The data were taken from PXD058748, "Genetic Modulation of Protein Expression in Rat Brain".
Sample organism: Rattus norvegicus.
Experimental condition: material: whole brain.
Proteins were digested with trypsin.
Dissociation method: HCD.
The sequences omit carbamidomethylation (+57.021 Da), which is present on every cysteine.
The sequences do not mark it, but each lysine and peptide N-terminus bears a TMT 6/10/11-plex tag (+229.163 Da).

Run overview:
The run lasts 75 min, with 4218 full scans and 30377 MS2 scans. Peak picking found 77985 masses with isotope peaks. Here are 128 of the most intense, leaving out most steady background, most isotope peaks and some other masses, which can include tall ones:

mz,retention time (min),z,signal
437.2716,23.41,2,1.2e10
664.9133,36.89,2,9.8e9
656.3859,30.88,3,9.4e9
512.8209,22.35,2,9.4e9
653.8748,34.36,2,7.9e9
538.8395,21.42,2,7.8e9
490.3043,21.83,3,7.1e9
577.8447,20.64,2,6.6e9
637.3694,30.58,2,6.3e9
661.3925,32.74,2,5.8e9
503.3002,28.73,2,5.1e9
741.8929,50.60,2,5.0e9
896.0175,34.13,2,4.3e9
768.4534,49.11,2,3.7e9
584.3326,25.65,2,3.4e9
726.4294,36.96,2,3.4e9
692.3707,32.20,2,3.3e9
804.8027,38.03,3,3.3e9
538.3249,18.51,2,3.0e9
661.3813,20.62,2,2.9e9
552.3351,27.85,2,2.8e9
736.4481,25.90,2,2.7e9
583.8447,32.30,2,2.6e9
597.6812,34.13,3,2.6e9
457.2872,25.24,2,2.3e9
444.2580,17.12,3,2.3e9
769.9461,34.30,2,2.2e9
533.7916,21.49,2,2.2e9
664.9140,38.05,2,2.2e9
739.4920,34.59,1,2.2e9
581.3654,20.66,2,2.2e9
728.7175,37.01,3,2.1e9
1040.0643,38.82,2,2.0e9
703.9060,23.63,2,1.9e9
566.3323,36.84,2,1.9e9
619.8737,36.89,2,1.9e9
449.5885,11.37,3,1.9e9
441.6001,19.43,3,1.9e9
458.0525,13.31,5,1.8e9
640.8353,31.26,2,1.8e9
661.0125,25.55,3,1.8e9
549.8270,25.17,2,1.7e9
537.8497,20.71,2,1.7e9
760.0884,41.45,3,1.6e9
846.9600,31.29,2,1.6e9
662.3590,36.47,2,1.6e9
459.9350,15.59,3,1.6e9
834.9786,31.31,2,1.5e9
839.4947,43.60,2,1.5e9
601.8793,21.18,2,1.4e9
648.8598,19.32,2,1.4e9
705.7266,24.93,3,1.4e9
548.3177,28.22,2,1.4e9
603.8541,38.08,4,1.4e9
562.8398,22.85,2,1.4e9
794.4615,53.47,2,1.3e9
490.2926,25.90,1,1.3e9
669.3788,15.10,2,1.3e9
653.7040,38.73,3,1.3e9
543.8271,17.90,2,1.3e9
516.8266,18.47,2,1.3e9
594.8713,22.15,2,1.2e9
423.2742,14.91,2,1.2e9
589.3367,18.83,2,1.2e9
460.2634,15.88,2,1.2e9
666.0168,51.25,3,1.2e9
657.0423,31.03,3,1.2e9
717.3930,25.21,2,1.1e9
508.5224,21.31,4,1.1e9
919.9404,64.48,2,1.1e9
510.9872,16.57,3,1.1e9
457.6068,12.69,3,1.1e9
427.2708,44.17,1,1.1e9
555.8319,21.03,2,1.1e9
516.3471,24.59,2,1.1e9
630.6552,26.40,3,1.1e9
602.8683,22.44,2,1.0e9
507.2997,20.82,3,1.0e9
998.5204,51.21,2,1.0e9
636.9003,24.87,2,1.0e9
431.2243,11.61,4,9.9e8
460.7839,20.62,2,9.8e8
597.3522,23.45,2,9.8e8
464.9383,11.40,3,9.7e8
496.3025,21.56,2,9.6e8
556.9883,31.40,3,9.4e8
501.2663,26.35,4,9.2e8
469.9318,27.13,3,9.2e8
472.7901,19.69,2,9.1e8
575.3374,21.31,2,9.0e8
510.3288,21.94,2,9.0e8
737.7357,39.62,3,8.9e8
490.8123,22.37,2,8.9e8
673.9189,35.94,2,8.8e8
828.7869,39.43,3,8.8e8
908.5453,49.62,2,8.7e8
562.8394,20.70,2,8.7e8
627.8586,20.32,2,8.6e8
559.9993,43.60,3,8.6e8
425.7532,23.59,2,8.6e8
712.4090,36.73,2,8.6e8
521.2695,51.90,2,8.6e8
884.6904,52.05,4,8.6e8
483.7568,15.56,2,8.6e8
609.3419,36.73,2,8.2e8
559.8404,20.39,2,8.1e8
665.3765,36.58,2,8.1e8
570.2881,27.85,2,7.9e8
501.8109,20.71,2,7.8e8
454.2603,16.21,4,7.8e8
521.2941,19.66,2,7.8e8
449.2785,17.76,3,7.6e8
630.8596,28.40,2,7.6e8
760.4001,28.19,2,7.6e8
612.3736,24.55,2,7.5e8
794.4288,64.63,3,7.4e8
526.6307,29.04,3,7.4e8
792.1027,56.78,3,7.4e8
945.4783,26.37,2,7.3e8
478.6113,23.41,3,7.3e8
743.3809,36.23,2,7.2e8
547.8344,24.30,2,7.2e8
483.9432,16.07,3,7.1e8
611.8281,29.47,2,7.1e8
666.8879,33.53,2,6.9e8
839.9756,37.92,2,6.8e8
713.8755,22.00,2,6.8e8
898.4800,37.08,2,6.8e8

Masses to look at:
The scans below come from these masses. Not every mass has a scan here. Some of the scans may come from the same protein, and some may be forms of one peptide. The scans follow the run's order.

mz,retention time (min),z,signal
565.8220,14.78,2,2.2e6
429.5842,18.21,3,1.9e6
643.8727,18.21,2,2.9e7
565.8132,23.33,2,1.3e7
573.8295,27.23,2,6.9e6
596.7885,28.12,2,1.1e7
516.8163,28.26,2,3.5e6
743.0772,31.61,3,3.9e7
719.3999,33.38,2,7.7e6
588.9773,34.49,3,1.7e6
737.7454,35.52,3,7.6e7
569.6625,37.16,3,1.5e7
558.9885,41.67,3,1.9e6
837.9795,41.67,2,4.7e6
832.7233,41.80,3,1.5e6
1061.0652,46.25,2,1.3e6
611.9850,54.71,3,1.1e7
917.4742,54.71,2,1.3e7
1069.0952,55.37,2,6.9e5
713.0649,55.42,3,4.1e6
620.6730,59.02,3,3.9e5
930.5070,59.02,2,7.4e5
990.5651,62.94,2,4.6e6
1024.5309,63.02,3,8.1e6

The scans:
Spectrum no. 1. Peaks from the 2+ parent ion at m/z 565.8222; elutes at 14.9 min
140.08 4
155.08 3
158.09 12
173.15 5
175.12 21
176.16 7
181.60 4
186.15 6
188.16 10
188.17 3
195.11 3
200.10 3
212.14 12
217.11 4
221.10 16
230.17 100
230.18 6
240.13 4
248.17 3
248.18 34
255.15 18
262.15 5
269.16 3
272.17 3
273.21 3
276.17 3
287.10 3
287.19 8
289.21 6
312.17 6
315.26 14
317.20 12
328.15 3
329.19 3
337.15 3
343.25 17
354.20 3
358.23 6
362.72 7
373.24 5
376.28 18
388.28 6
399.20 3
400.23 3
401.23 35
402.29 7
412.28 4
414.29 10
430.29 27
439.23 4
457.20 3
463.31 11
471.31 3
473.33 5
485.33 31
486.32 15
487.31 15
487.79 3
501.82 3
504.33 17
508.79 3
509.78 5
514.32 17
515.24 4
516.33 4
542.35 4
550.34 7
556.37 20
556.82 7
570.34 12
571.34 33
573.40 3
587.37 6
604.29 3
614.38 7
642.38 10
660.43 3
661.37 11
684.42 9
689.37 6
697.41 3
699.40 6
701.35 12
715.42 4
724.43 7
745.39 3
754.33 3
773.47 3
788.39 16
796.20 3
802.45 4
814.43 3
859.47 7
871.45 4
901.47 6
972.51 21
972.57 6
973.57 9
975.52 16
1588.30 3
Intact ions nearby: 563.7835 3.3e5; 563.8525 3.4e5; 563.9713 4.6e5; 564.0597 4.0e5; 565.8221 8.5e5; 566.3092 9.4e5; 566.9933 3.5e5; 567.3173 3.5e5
Possible sequences:
  LSPSTSGPR (very strong)
Assigned peaks: 175.12 y1, 272.17 y2, 329.19 y3, 701.35 y7, 788.39 y8, 343.25 b1, 430.29 b2, 715.42 b5, 802.45 b6, 859.47 b7, 158.09 y1-NH3, 255.15 y2-NH3, 312.17 y3-NH3, 399.20 y4-NH3, 200.10 y4-NH3^2, 412.28 b2-H2O, 697.41 b5-H2O, 315.26 a1, 402.29 a2, 556.82 precursor-H2O^2, 230.17 intact tag

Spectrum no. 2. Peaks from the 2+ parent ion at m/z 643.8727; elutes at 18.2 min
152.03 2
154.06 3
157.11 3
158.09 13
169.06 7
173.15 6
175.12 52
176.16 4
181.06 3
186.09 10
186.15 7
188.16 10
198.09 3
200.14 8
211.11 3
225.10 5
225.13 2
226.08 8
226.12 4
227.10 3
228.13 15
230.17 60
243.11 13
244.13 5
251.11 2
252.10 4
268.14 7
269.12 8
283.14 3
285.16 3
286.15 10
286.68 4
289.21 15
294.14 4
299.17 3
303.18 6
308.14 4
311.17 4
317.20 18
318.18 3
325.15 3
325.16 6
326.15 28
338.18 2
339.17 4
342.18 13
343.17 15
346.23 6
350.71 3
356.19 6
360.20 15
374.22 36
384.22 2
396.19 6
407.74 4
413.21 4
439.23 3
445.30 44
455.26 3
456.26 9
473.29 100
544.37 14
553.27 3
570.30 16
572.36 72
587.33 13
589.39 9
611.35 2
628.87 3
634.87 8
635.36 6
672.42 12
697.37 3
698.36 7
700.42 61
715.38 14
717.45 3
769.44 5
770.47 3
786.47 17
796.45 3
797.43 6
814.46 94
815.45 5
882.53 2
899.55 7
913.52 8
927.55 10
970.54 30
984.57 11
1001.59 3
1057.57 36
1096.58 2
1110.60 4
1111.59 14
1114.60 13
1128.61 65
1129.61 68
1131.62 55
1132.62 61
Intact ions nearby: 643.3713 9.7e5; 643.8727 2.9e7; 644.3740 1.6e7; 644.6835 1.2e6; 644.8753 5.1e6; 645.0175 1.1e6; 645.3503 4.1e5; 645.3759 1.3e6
Possible sequences:
  SGVVQNIGQR (very strong)
Assigned peaks: 175.12 y1, 303.18 y2, 360.20 y3, 587.33 y5, 715.38 y6, 913.52 y8, 970.54 y9, 317.20 b1, 374.22 b2, 473.29 b3, 572.36 b4, 700.42 b5, 814.46 b6, 927.55 b7, 984.57 b8, 157.11 y1-H2O, 158.09 y1-NH3, 286.15 y2-NH3, 343.17 y3-NH3, 456.26 y4-NH3, 570.30 y5-NH3, 698.36 y6-NH3, 796.45 b6-H2O, 797.43 b6-NH3, 289.21 a1, 346.23 a2, 445.30 a3, 544.37 a4, 672.42 a5, 786.47 a6, 899.55 a7, 634.87 precursor-H2O^2, 635.36 precursor-NH3^2, 186.09 int. GQ, 200.14 int. VQ-CO, 228.13 int. VQ, 243.11 int. QN, 285.16 int. NIG, 299.17 int. IGQ, 342.18 int. VQN, 356.19 int. QNI, 384.22 int. GVVQ, 413.21 int. QNIG, 455.26 int. VQNI, 230.17 intact tag

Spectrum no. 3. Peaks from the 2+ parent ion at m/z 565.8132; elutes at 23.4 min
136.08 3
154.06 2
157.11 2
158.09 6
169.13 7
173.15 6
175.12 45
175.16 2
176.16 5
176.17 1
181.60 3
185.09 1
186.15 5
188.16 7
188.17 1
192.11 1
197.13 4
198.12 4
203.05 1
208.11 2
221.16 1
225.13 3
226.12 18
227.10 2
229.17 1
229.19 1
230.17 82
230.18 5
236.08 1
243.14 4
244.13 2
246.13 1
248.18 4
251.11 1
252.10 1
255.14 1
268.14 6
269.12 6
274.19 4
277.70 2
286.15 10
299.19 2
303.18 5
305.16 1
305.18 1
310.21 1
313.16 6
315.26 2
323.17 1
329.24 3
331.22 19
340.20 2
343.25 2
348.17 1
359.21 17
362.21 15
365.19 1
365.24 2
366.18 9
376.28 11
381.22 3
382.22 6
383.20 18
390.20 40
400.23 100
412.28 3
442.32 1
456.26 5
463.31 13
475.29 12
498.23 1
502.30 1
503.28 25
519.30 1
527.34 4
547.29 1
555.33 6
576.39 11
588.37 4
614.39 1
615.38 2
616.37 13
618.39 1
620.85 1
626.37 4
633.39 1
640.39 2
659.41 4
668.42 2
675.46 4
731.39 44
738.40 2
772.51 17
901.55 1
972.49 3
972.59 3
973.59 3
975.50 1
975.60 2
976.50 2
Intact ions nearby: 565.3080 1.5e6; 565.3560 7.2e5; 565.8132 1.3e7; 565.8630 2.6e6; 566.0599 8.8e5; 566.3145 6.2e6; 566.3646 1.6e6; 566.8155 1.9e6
Possible sequences:
  CLLDPQR (strong)
Assigned peaks: 175.12 y1, 303.18 y2, 400.23 y3, 390.20 b1, 503.28 b2, 616.37 b3, 731.39 b4, 157.11 y1-H2O, 158.09 y1-NH3, 286.15 y2-NH3, 382.22 y3-H2O, 383.20 y3-NH3, 498.23 y4-NH3, 362.21 a1, 475.29 a2, 588.37 a3, 198.12 int. PQ-CO, 226.12 int. PQ, 230.17 intact tag

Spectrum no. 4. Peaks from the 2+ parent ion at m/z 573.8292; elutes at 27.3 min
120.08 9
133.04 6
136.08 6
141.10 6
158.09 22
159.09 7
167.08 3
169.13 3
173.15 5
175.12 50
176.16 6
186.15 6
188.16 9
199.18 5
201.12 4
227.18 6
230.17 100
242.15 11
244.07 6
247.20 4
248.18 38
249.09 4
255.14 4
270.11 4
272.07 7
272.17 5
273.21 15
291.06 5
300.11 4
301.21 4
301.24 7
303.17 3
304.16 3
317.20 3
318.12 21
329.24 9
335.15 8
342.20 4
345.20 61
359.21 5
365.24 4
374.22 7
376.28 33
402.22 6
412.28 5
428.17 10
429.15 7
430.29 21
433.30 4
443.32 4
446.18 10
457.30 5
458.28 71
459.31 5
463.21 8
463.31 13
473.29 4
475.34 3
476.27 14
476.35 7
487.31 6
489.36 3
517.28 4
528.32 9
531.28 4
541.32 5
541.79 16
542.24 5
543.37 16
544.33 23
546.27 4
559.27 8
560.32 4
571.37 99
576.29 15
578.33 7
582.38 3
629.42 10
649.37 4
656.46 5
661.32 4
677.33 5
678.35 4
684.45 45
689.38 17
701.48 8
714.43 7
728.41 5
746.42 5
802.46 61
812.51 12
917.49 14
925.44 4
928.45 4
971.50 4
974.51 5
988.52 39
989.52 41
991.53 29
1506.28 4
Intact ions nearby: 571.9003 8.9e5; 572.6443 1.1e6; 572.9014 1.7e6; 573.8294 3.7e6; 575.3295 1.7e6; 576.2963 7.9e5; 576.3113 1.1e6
Possible sequences:
  DIILQCR (weak)
  DLLIQCR (weak)
  DLILQCR (very weak)
Assigned peaks under the best match: 175.12 y1, 335.15 y2, 463.21 y3, 576.29 y4, 689.38 y5, 802.46 y6, 345.20 b1, 458.28 b2, 571.37 b3, 684.45 b4, 812.51 b5, 158.09 y1-NH3, 318.12 y2-NH3, 446.18 y3-NH3, 559.27 y4-NH3, 317.20 a1, 430.29 a2, 543.37 a3, 656.46 a4, 199.18 int. II-CO, 227.18 int. II, 242.15 int. LQ, 133.04 immonium C(cam), 230.17 intact tag

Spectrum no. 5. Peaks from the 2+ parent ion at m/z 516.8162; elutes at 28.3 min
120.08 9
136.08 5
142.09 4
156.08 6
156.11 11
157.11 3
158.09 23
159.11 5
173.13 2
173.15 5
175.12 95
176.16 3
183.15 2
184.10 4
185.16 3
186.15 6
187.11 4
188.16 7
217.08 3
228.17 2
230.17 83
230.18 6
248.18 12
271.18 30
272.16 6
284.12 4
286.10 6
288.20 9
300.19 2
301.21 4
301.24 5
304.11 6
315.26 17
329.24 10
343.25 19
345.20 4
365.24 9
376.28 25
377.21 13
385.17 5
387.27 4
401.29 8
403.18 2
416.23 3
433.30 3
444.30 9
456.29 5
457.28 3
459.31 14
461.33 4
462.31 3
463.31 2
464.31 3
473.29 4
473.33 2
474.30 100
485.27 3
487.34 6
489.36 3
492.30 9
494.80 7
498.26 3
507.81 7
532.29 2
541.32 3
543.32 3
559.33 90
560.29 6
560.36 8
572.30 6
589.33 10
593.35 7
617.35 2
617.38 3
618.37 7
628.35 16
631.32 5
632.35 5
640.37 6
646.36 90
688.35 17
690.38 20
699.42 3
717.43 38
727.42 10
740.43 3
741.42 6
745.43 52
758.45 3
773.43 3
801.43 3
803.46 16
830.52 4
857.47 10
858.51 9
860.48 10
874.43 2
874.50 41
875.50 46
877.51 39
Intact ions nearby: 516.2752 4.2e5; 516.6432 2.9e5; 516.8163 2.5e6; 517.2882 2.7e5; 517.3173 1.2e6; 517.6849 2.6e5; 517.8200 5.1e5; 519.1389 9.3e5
Possible sequences:
  LTDSVLR (very strong)
Assigned peaks: 175.12 y1, 288.20 y2, 387.27 y3, 474.30 y4, 589.33 y5, 690.38 y6, 343.25 b1, 444.30 b2, 559.33 b3, 646.36 b4, 745.43 b5, 858.51 b6, 157.11 y1-H2O, 158.09 y1-NH3, 271.18 y2-NH3, 456.29 y4-H2O, 457.28 y4-NH3, 572.30 y5-NH3, 541.32 b3-H2O, 628.35 b4-H2O, 727.42 b5-H2O, 315.26 a1, 618.37 a4, 717.43 a5, 830.52 a6, 507.81 precursor-H2O^2, 159.11 int. SV-CO, 187.11 int. SV, 217.08 int. TD, 286.10 int. TDS-H2O, 300.19 int. SVL, 304.11 int. TDS, 403.18 int. TDSV, 230.17 intact tag

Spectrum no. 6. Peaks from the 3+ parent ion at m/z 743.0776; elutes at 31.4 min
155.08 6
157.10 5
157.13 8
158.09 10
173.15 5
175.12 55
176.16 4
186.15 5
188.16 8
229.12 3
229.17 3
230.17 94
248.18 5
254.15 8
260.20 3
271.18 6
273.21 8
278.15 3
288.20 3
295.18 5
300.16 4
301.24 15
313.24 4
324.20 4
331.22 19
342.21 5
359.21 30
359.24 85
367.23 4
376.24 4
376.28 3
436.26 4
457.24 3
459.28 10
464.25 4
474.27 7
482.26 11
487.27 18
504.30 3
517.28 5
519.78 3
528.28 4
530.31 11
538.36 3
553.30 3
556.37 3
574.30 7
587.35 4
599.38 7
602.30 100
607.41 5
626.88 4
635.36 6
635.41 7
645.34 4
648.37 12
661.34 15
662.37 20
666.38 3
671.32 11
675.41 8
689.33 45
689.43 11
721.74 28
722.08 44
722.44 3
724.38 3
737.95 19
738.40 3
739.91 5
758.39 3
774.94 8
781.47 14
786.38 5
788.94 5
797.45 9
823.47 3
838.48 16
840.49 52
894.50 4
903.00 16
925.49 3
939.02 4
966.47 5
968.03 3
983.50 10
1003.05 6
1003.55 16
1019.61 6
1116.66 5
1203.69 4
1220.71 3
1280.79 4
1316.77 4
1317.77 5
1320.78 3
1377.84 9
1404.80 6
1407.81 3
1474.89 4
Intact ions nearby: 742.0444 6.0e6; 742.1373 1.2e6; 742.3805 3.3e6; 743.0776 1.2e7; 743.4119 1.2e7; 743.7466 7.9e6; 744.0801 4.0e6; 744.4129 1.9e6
Possible sequences:
  EQDSPPM[Oxidation]KPGVLDAIR (very strong)
Assigned peaks: 175.12 y1, 288.20 y2, 359.24 y3, 474.27 y4, 587.35 y5, 840.49 y8, 599.38 y9^2, 359.21 b1, 487.27 b2, 602.30 b3, 689.33 b4, 786.38 b5, 158.09 y1-NH3, 271.18 y2-NH3, 342.21 y3-NH3, 457.24 y4-NH3, 823.47 y8-NH3, 1280.79 y10-CH4SO, 1377.84 y11-CH4SO, 1474.89 y12-CH4SO, 671.32 b4-H2O, 966.47 b7-CH4SO, 331.22 a1, 459.28 a2, 574.30 a3, 661.34 a4, 758.39 a5, 721.74 precursor-CH4SO^3, 155.08 int. PG, 157.10 int. GV, 229.12 int. LD, 254.15 int. PGV, 300.16 int. LDA, 367.23 int. PGVL, 482.26 int. PGVLD, 553.30 int. PGVLDA, 230.17 intact tag, 722.08 precursor-CH4SO^3+i

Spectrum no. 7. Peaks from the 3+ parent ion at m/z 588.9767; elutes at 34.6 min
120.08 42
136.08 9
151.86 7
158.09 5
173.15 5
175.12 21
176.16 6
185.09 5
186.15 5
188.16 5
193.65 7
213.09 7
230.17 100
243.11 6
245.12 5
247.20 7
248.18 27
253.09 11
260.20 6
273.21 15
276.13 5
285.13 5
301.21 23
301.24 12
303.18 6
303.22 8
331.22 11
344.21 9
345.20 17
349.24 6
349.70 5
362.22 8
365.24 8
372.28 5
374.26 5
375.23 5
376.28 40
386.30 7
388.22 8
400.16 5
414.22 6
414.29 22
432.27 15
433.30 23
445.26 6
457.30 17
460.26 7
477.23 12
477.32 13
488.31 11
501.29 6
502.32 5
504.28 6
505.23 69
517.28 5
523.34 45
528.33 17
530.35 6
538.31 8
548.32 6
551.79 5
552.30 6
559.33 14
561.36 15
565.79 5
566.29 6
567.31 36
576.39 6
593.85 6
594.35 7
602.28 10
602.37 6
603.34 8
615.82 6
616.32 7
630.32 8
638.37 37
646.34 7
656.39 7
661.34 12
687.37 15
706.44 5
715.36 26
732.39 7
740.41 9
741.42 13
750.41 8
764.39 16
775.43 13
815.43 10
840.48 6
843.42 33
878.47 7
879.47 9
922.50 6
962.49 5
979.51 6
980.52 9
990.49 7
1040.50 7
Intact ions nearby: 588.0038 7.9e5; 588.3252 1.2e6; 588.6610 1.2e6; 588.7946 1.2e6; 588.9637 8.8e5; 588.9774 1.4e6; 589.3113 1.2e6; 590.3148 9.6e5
Possible sequences:
  DCPLQFHDFK (very strong)
Assigned peaks: 376.28 y1, 523.34 y2, 638.37 y3, 775.43 y4, 388.22 y4^2, 922.50 y5, 345.20 b1, 505.23 b2, 602.28 b3, 715.36 b4, 843.42 b5, 990.49 b6, 477.23 a2, 687.37 a4, 815.43 a5, 962.49 a6, 400.16 int. FHD, 120.08 immonium F, 230.17 intact tag

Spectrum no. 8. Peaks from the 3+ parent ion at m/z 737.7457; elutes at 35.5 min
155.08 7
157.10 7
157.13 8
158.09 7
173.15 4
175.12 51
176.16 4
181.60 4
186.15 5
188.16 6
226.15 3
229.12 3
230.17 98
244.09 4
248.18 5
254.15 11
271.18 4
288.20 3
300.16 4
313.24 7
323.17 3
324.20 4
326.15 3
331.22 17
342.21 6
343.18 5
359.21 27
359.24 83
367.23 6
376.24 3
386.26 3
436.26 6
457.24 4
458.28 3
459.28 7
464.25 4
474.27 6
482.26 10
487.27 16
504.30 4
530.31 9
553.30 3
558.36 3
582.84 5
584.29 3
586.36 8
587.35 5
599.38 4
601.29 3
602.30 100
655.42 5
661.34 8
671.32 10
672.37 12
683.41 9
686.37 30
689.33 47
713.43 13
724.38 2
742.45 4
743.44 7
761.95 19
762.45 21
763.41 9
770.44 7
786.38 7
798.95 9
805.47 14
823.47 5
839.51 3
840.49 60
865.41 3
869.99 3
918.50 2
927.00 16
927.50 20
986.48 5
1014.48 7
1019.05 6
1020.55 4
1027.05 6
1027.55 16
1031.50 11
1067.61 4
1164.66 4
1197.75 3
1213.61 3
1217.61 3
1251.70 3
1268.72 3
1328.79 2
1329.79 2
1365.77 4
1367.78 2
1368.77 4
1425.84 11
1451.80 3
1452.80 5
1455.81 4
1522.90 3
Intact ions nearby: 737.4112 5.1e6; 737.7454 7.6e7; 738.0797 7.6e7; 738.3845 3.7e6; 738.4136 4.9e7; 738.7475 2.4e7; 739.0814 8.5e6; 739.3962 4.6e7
Relative to scan 6, this peptide measures about 16.00 Da lighter. The peaks in common include scan 6's b5, y1, y2, y3, y4, y5, y8 and y9^2.
Possible sequences:
  EQDSPPMKPGVLDAIR (very strong)
Assigned peaks: 175.12 y1, 288.20 y2, 359.24 y3, 474.27 y4, 587.35 y5, 743.44 y7, 840.49 y8, 1197.75 y9, 599.38 y9^2, 1328.79 y10, 1425.84 y11, 713.43 y11^2, 1522.90 y12, 761.95 y12^2, 805.47 y13^2, 359.21 b1, 487.27 b2, 602.30 b3, 689.33 b4, 786.38 b5, 1014.48 b7, 686.37 b8^2, 763.41 b10^2, 927.00 b13^2, 158.09 y1-NH3, 271.18 y2-NH3, 342.21 y3-NH3, 457.24 y4-NH3, 823.47 y8-NH3, 584.29 b3-H2O, 671.32 b4-H2O, 331.22 a1, 459.28 a2, 661.34 a4, 986.48 a7, 155.08 int. PG, 157.10 int. GV, 229.12 int. LD, 244.09 int. QD, 254.15 int. PGV, 300.16 int. LDA, 326.15 int. PPM, 367.23 int. PGVL, 482.26 int. PGVLD, 553.30 int. PGVLDA, 586.36 int. PMK, 683.41 int. PPMK, 230.17 intact tag, 762.45 y12^2+i, 927.50 b13^2+i, 1329.79 y10+i

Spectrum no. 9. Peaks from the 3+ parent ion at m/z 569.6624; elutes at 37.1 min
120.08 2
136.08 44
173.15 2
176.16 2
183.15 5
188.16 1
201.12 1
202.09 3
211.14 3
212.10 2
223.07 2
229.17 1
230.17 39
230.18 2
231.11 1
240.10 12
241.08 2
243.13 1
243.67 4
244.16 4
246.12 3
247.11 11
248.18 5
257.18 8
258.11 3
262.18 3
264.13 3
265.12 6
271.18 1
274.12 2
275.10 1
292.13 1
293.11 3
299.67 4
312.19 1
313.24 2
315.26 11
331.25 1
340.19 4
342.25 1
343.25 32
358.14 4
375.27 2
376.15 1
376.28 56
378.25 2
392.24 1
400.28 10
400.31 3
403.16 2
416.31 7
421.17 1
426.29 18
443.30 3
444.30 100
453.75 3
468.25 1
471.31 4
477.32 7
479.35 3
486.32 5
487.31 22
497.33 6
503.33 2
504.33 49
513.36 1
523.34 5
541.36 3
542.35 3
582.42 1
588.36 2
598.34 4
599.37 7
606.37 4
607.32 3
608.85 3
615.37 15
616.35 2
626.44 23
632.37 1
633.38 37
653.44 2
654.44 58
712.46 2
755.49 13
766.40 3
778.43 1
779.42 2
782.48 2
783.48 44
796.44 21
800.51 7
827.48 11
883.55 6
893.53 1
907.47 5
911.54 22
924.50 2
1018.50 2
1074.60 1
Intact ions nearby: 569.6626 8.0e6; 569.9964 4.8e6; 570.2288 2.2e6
Possible sequences:
  LTPLEQYEQK (very strong)
Assigned peaks: 376.28 y1, 504.33 y2, 633.38 y3, 796.44 y4, 924.50 y5, 343.25 b1, 444.30 b2, 541.36 b3, 654.44 b4, 783.48 b5, 911.54 b6, 1074.60 b7, 486.32 y2-H2O, 487.31 y2-NH3, 244.16 y2-NH3^2, 615.37 y3-H2O, 616.35 y3-NH3, 778.43 y4-H2O, 779.42 y4-NH3, 907.47 y5-NH3, 453.75 y5-H2O^2, 426.29 b2-H2O, 523.34 b3-H2O, 893.53 b6-H2O, 315.26 a1, 416.31 a2, 513.36 a3, 626.44 a4, 755.49 a5, 883.55 a6, 183.15 int. PL-CO, 211.14 int. PL, 240.10 int. EQ-H2O, 243.13 int. LE, 258.11 int. EQ, 264.13 int. QY-CO, 265.12 int. YE-CO, 275.10 int. YE-H2O, 292.13 int. QY, 293.11 int. YE, 312.19 int. TPL, 340.19 int. PLE, 403.16 int. EQY-H2O, 421.17 int. EQY, 468.25 int. PLEQ, 136.08 immonium Y, 230.17 intact tag
Further peaks fit a co-eluting peptide: LQAGIDLCETK [z=3] - 471.31 b2, 477.32 y2, 542.35 b3, 599.37 b4, 606.37 y3, 712.46 b5, 766.40 y4, 827.48 b6

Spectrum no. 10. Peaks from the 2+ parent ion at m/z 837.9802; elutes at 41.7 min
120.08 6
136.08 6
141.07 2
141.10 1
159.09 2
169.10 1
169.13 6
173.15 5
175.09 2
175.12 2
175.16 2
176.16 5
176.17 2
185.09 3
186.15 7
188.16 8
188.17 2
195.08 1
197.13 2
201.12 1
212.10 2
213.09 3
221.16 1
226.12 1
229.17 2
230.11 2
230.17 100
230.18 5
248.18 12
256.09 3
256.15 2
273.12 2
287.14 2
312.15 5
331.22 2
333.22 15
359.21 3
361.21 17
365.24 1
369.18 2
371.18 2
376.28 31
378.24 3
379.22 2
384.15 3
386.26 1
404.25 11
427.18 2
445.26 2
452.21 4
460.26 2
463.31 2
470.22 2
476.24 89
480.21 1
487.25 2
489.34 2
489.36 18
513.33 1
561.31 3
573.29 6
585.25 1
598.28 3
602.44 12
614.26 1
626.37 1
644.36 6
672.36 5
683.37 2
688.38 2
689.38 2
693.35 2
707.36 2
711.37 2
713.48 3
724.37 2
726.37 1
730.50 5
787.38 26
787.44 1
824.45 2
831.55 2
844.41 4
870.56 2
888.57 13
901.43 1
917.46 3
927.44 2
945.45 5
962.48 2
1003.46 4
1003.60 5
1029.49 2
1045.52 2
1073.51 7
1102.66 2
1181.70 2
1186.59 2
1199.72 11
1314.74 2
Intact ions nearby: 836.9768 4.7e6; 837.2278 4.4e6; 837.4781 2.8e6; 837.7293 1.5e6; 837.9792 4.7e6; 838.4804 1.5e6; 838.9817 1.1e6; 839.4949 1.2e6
Possible sequences:
  MDPVDGTQLLK (very strong)
Assigned peaks: 376.28 y1, 489.36 y2, 602.44 y3, 730.50 y4, 831.55 y5, 888.57 y6, 1003.60 y7, 1102.66 y8, 1199.72 y9, 1314.74 y10, 361.21 b1, 476.24 b2, 573.29 b3, 672.36 b4, 787.38 b5, 844.41 b6, 945.45 b7, 1073.51 b8, 1186.59 b9, 713.48 y4-NH3, 870.56 y6-H2O, 1181.70 y9-H2O, 927.44 b7-H2O, 333.22 a1, 644.36 a4, 917.46 a7, 1045.52 a8, 169.13 int. PV-CO, 185.09 int. DP-CO, 197.13 int. PV, 212.10 int. TQ-H2O, 213.09 int. DP, 230.11 int. TQ, 287.14 int. GTQ, 312.15 int. DPV, 369.18 int. PVDG, 427.18 int. DPVD, 470.22 int. PVDGT, 598.28 int. PVDGTQ, 230.17 intact tag

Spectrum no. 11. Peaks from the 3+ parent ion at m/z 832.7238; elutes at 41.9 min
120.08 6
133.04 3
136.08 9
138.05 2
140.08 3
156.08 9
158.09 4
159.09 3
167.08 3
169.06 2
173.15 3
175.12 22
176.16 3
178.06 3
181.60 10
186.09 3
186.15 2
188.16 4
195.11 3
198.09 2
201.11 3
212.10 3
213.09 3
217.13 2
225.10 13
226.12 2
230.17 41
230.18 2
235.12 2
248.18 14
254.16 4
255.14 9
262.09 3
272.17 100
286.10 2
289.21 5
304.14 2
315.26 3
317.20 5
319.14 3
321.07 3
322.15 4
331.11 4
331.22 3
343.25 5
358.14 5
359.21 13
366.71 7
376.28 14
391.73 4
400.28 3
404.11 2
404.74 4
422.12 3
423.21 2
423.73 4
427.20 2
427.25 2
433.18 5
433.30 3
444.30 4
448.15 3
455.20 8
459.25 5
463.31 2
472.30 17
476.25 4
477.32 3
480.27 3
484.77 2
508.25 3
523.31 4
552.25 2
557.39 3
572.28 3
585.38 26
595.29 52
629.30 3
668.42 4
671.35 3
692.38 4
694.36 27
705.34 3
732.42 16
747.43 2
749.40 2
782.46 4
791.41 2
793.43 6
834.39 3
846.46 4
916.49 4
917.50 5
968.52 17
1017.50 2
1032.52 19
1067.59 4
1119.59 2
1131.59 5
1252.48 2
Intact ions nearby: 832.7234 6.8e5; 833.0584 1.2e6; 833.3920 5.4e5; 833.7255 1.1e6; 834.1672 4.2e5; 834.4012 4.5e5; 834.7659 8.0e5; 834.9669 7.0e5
Possible sequences:
  ELLM[Oxidation]NADVICCTCVGAGDPR (very strong)
Assigned peaks: 175.12 y1, 272.17 y2, 572.28 y6, 671.35 y7, 1252.48 y11, 359.21 b1, 472.30 b2, 585.38 b3, 732.42 b4, 846.46 b5, 917.50 b6, 1032.52 b7, 1131.59 b8, 158.09 y1-NH3, 254.16 y2-H2O, 255.14 y2-NH3, 668.42 b4-CH4SO, 782.46 b5-CH4SO, 968.52 b7-CH4SO, 1067.59 b8-CH4SO, 331.22 a1, 444.30 a2, 557.39 a3, 186.09 int. GAG, 404.11 int. CCT-H2O, 422.12 int. CCT, 448.15 int. M[Oxidation]NAD, 133.04 immonium C(cam), 230.17 intact tag

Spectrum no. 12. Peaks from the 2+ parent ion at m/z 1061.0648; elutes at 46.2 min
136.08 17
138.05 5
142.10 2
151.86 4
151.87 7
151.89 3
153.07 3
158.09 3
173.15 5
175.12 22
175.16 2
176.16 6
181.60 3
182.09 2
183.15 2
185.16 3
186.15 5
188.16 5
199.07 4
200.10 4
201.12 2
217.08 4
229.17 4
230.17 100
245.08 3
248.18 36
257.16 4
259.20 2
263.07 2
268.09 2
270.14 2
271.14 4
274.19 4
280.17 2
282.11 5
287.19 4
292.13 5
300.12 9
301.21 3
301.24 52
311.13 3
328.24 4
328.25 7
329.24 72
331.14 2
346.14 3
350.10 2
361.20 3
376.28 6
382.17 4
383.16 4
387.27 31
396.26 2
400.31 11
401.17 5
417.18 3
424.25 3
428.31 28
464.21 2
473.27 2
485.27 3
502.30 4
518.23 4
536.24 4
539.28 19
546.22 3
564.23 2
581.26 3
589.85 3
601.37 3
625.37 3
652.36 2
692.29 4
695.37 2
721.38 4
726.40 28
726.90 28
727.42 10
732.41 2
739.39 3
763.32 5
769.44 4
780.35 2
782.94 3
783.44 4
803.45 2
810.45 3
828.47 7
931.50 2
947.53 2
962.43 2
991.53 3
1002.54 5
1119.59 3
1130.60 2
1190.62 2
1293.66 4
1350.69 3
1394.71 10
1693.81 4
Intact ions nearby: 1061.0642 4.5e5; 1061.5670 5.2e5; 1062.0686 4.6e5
Possible sequences:
  VVPSDTYQAQAMVDIVR (very strong)
Assigned peaks: 175.12 y1, 274.19 y2, 387.27 y3, 502.30 y4, 601.37 y5, 732.41 y6, 803.45 y7, 931.50 y8, 1002.54 y9, 1130.60 y10, 1293.66 y11, 1394.71 y12, 1693.81 y15, 329.24 b1, 428.31 b2, 727.42 b5, 828.47 b6, 991.53 b7, 1119.59 b8, 1190.62 b9, 158.09 y1-NH3, 257.16 y2-NH3, 485.27 y4-NH3, 810.45 b6-H2O, 301.24 a1, 400.31 a2, 199.07 int. DT-H2O, 200.10 int. QA, 217.08 int. DT, 271.14 int. AQA, 282.11 int. PSD-H2O, 292.13 int. YQ, 300.12 int. PSD, 331.14 int. QAM, 346.14 int. MVD, 401.17 int. PSDT, 417.18 int. AMVD, 464.21 int. TYQA, 564.23 int. PSDTY, 692.29 int. PSDTYQ, 136.08 immonium Y, 230.17 intact tag

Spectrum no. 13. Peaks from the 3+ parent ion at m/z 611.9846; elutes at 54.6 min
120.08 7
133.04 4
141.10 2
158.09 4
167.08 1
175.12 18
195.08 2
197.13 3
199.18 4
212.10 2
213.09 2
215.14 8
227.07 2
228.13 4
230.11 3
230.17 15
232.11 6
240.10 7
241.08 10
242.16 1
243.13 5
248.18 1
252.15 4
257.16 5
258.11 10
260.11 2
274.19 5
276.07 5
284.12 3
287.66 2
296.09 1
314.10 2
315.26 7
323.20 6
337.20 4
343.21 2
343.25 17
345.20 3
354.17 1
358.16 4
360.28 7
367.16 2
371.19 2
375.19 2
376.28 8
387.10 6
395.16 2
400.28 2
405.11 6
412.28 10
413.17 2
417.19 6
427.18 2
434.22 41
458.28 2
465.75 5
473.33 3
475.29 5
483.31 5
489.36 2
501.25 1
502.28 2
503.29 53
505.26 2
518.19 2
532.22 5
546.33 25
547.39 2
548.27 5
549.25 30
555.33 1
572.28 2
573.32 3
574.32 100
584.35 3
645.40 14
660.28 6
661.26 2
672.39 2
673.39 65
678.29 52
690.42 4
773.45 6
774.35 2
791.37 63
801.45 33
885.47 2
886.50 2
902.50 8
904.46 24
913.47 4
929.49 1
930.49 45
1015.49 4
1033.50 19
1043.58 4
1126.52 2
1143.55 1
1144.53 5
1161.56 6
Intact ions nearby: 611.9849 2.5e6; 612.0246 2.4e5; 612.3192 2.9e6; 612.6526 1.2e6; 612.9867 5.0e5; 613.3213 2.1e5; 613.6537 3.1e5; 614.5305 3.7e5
Possible sequences:
  ICAVQEIIEDCVR (very strong)
Assigned peaks: 175.12 y1, 274.19 y2, 434.22 y3, 549.25 y4, 678.29 y5, 791.37 y6, 904.46 y7, 1033.50 y8, 1161.56 y9, 343.25 b1, 503.29 b2, 574.32 b3, 673.39 b4, 801.45 b5, 930.49 b6, 1043.58 b7, 158.09 y1-NH3, 257.16 y2-NH3, 417.19 y3-NH3, 532.22 y4-NH3, 660.28 y5-H2O, 661.26 y5-NH3, 774.35 y6-NH3, 1015.49 y8-H2O, 1143.55 y9-H2O, 1144.53 y9-NH3, 572.28 y9-H2O^2, 913.47 b6-NH3, 315.26 a1, 475.29 a2, 546.33 a3, 645.40 a4, 773.45 a5, 902.50 a6, 215.14 int. EI-CO, 228.13 int. VQ, 230.11 int. QE-CO, 232.11 int. CV-CO, 240.10 int. QE-H2O, 243.13 int. EI, 258.11 int. QE, 260.11 int. CV, 276.07 int. DC, 358.16 int. IED, 371.19 int. QEI, 387.10 int. EDC-H2O, 405.11 int. EDC, 518.19 int. IEDC, 133.04 immonium C(cam), 230.17 intact tag

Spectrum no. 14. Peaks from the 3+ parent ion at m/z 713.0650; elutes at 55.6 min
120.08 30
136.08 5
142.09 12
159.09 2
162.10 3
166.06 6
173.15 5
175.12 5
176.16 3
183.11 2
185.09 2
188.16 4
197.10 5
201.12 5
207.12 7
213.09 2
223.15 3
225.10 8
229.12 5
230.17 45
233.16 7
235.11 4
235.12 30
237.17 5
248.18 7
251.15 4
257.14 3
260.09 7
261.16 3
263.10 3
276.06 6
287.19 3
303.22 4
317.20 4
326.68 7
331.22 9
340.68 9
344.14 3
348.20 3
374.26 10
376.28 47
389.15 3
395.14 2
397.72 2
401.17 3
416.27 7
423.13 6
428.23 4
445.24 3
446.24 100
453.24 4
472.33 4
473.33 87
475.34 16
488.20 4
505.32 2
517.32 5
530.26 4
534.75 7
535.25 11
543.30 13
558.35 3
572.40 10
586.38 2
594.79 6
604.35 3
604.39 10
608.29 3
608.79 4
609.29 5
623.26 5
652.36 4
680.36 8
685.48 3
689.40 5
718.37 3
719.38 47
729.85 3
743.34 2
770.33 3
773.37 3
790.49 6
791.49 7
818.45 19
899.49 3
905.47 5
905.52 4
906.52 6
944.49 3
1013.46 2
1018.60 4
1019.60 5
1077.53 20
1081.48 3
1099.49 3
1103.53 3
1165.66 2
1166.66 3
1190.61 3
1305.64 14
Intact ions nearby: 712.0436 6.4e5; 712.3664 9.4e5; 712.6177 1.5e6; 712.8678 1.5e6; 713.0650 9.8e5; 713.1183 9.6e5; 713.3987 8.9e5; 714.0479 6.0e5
Possible sequences:
  SVTSDVSGDLDFLVPK (very strong)
Assigned peaks: 376.28 y1, 473.33 y2, 237.17 y2^2, 572.40 y3, 685.48 y4, 317.20 b1, 416.27 b2, 517.32 b3, 604.35 b4, 719.38 b5, 818.45 b6, 905.47 b7, 1077.53 b9, 1190.61 b10, 1305.64 b11, 944.49 b8-H2O, 260.09 int. SGD, 344.14 int. DLD, 401.17 int. GDLD, 120.08 immonium F, 230.17 intact tag

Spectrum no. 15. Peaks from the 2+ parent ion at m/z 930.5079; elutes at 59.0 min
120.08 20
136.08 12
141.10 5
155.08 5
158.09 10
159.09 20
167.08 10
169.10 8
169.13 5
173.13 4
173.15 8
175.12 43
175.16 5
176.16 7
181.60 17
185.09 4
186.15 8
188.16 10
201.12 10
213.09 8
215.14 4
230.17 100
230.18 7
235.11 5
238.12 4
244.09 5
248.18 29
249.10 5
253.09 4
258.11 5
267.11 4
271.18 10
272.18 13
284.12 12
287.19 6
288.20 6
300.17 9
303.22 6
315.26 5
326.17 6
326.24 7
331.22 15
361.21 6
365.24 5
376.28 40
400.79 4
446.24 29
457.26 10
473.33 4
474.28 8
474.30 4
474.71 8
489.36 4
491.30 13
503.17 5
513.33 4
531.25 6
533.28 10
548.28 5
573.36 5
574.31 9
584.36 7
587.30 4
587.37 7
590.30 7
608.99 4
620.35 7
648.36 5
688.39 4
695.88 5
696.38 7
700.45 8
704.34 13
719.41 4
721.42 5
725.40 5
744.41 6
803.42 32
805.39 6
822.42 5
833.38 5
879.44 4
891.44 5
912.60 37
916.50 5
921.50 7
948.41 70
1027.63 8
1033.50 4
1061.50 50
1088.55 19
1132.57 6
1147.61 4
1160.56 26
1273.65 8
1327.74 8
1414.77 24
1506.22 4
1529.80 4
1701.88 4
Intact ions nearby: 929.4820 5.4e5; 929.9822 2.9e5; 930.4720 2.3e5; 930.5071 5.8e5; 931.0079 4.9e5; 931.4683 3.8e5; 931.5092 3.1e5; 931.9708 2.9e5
Possible sequences:
  TDSGNEDLVIIWLR (very strong)
Assigned peaks: 175.12 y1, 288.20 y2, 474.28 y3, 587.37 y4, 700.45 y5, 912.60 y7, 1027.63 y8, 1327.74 y11, 1414.77 y12, 1529.80 y13, 331.22 b1, 446.24 b2, 533.28 b3, 590.30 b4, 704.34 b5, 833.38 b6, 948.41 b7, 1061.50 b8, 1160.56 b9, 1273.65 b10, 158.09 y1-NH3, 271.18 y2-NH3, 457.26 y3-NH3, 303.22 a1, 805.39 a6, 1033.50 a8, 1132.57 a9, 921.50 precursor-H2O^2, 244.09 int. NE, 272.18 int. IW-CO, 300.17 int. IW, 326.24 int. LVI, 159.09 immonium W, 230.17 intact tag

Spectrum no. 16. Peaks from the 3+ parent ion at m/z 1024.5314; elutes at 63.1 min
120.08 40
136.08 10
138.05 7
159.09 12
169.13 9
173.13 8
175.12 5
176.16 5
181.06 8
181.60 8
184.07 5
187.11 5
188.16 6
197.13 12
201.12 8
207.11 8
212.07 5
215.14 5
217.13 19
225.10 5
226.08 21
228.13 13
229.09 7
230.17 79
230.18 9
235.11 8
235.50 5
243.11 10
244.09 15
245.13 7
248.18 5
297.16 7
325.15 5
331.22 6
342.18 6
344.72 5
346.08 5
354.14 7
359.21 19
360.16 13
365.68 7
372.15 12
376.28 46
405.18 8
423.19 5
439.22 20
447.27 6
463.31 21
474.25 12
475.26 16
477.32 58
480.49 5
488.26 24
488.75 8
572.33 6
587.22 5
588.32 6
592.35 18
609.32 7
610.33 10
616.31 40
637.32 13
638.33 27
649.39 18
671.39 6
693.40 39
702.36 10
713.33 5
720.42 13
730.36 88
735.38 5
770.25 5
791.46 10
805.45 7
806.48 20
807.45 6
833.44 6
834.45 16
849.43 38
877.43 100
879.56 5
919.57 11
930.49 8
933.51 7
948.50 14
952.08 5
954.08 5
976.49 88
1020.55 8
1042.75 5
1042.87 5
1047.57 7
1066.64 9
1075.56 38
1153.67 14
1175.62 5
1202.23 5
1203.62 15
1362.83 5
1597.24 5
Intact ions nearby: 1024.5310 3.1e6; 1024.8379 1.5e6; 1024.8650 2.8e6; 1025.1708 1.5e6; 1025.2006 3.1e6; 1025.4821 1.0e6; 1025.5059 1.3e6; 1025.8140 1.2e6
Possible sequences:
  EEQNFVVQNEINNMSFLITDTK (very strong)
Assigned peaks: 376.28 y1, 477.32 y2, 592.35 y3, 693.40 y4, 806.48 y5, 919.57 y6, 1066.64 y7, 1153.67 y8, 359.21 b1, 488.26 b2, 616.31 b3, 730.36 b4, 877.43 b5, 976.49 b6, 1075.56 b7, 1203.62 b8, 713.33 b4-NH3, 331.22 a1, 588.32 a3, 702.36 a4, 849.43 a5, 948.50 a6, 1047.57 a7, 197.13 int. IT-H2O, 207.11 int. SF-CO, 215.14 int. IT, 226.08 int. NE-H2O, 228.13 int. VQ, 229.09 int. NN, 235.11 int. SF, 243.11 int. QN, 244.09 int. NE, 342.18 int. VQN, 354.14 int. EQN-H2O, 372.15 int. EQN, 120.08 immonium F, 230.17 intact tag

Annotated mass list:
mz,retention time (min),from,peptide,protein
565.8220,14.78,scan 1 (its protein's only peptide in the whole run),LSPSTSGPR,Mov10 (rests on one peptide)
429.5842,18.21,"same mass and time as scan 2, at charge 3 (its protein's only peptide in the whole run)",SGVVQNIGQR,Mrps5 (rests on one peptide)
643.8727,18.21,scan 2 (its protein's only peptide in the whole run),SGVVQNIGQR,Mrps5 (rests on one peptide)
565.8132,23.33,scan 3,CLLDPQR,Aplp1
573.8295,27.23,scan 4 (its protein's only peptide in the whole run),DIILQCR (I or L uncertain),Kmt2d (rests on one peptide)
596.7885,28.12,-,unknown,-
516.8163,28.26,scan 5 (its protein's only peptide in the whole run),LTDSVLR,Wdr82 (rests on one peptide)
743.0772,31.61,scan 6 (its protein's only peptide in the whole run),EQDSPPM[Oxidation]KPGVLDAIR,Rtn1 (rests on one peptide)
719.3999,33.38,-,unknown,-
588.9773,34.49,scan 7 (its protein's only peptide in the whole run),DCPLQFHDFK,Tada3 (rests on one peptide)
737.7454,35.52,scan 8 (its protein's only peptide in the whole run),EQDSPPMKPGVLDAIR,Rtn1 (rests on one peptide)
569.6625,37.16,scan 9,LTPLEQYEQK,Aplp1
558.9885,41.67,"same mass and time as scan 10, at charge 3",MDPVDGTQLLK,Grm4
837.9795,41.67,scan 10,MDPVDGTQLLK,Grm4
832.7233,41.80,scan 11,ELLM[Oxidation]NADVICCTCVGAGDPR,Upf1
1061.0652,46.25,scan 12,VVPSDTYQAQAMVDIVR,Grm4
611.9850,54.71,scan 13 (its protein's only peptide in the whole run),ICAVQEIIEDCVR,Bag5 (rests on one peptide)
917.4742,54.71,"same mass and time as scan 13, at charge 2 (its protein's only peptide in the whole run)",ICAVQEIIEDCVR,Bag5 (rests on one peptide)
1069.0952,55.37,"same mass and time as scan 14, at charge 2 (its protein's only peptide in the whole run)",SVTSDVSGDLDFLVPK,Zfp638 (rests on one peptide)
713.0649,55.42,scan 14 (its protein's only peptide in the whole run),SVTSDVSGDLDFLVPK,Zfp638 (rests on one peptide)
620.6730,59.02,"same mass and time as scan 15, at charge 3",TDSGNEDLVIIWLR,Upf1
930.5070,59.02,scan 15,TDSGNEDLVIIWLR,Upf1
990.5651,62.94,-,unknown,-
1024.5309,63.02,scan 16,EEQNFVVQNEINNMSFLITDTK,Ryr2

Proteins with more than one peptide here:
- Scans 3 and 9: 2 peptides of Amyloid beta precursor like protein 1 (Aplp1, A6J9X4). These scans cover residues 84-90 and 544-553 of its 654 residues.
- Scans 10 and 12: 2 peptides of Metabotropic glutamate receptor 4 (Grm4, P31423). These scans cover residues 198-214 and 438-448 of its 912 residues.
- Scans 11 and 15: 2 peptides of Regulator of nonsense transcripts 1 (Upf1, A0A0U1RS25). These scans cover residues 345-358 and 611-630 of its 1124 residues.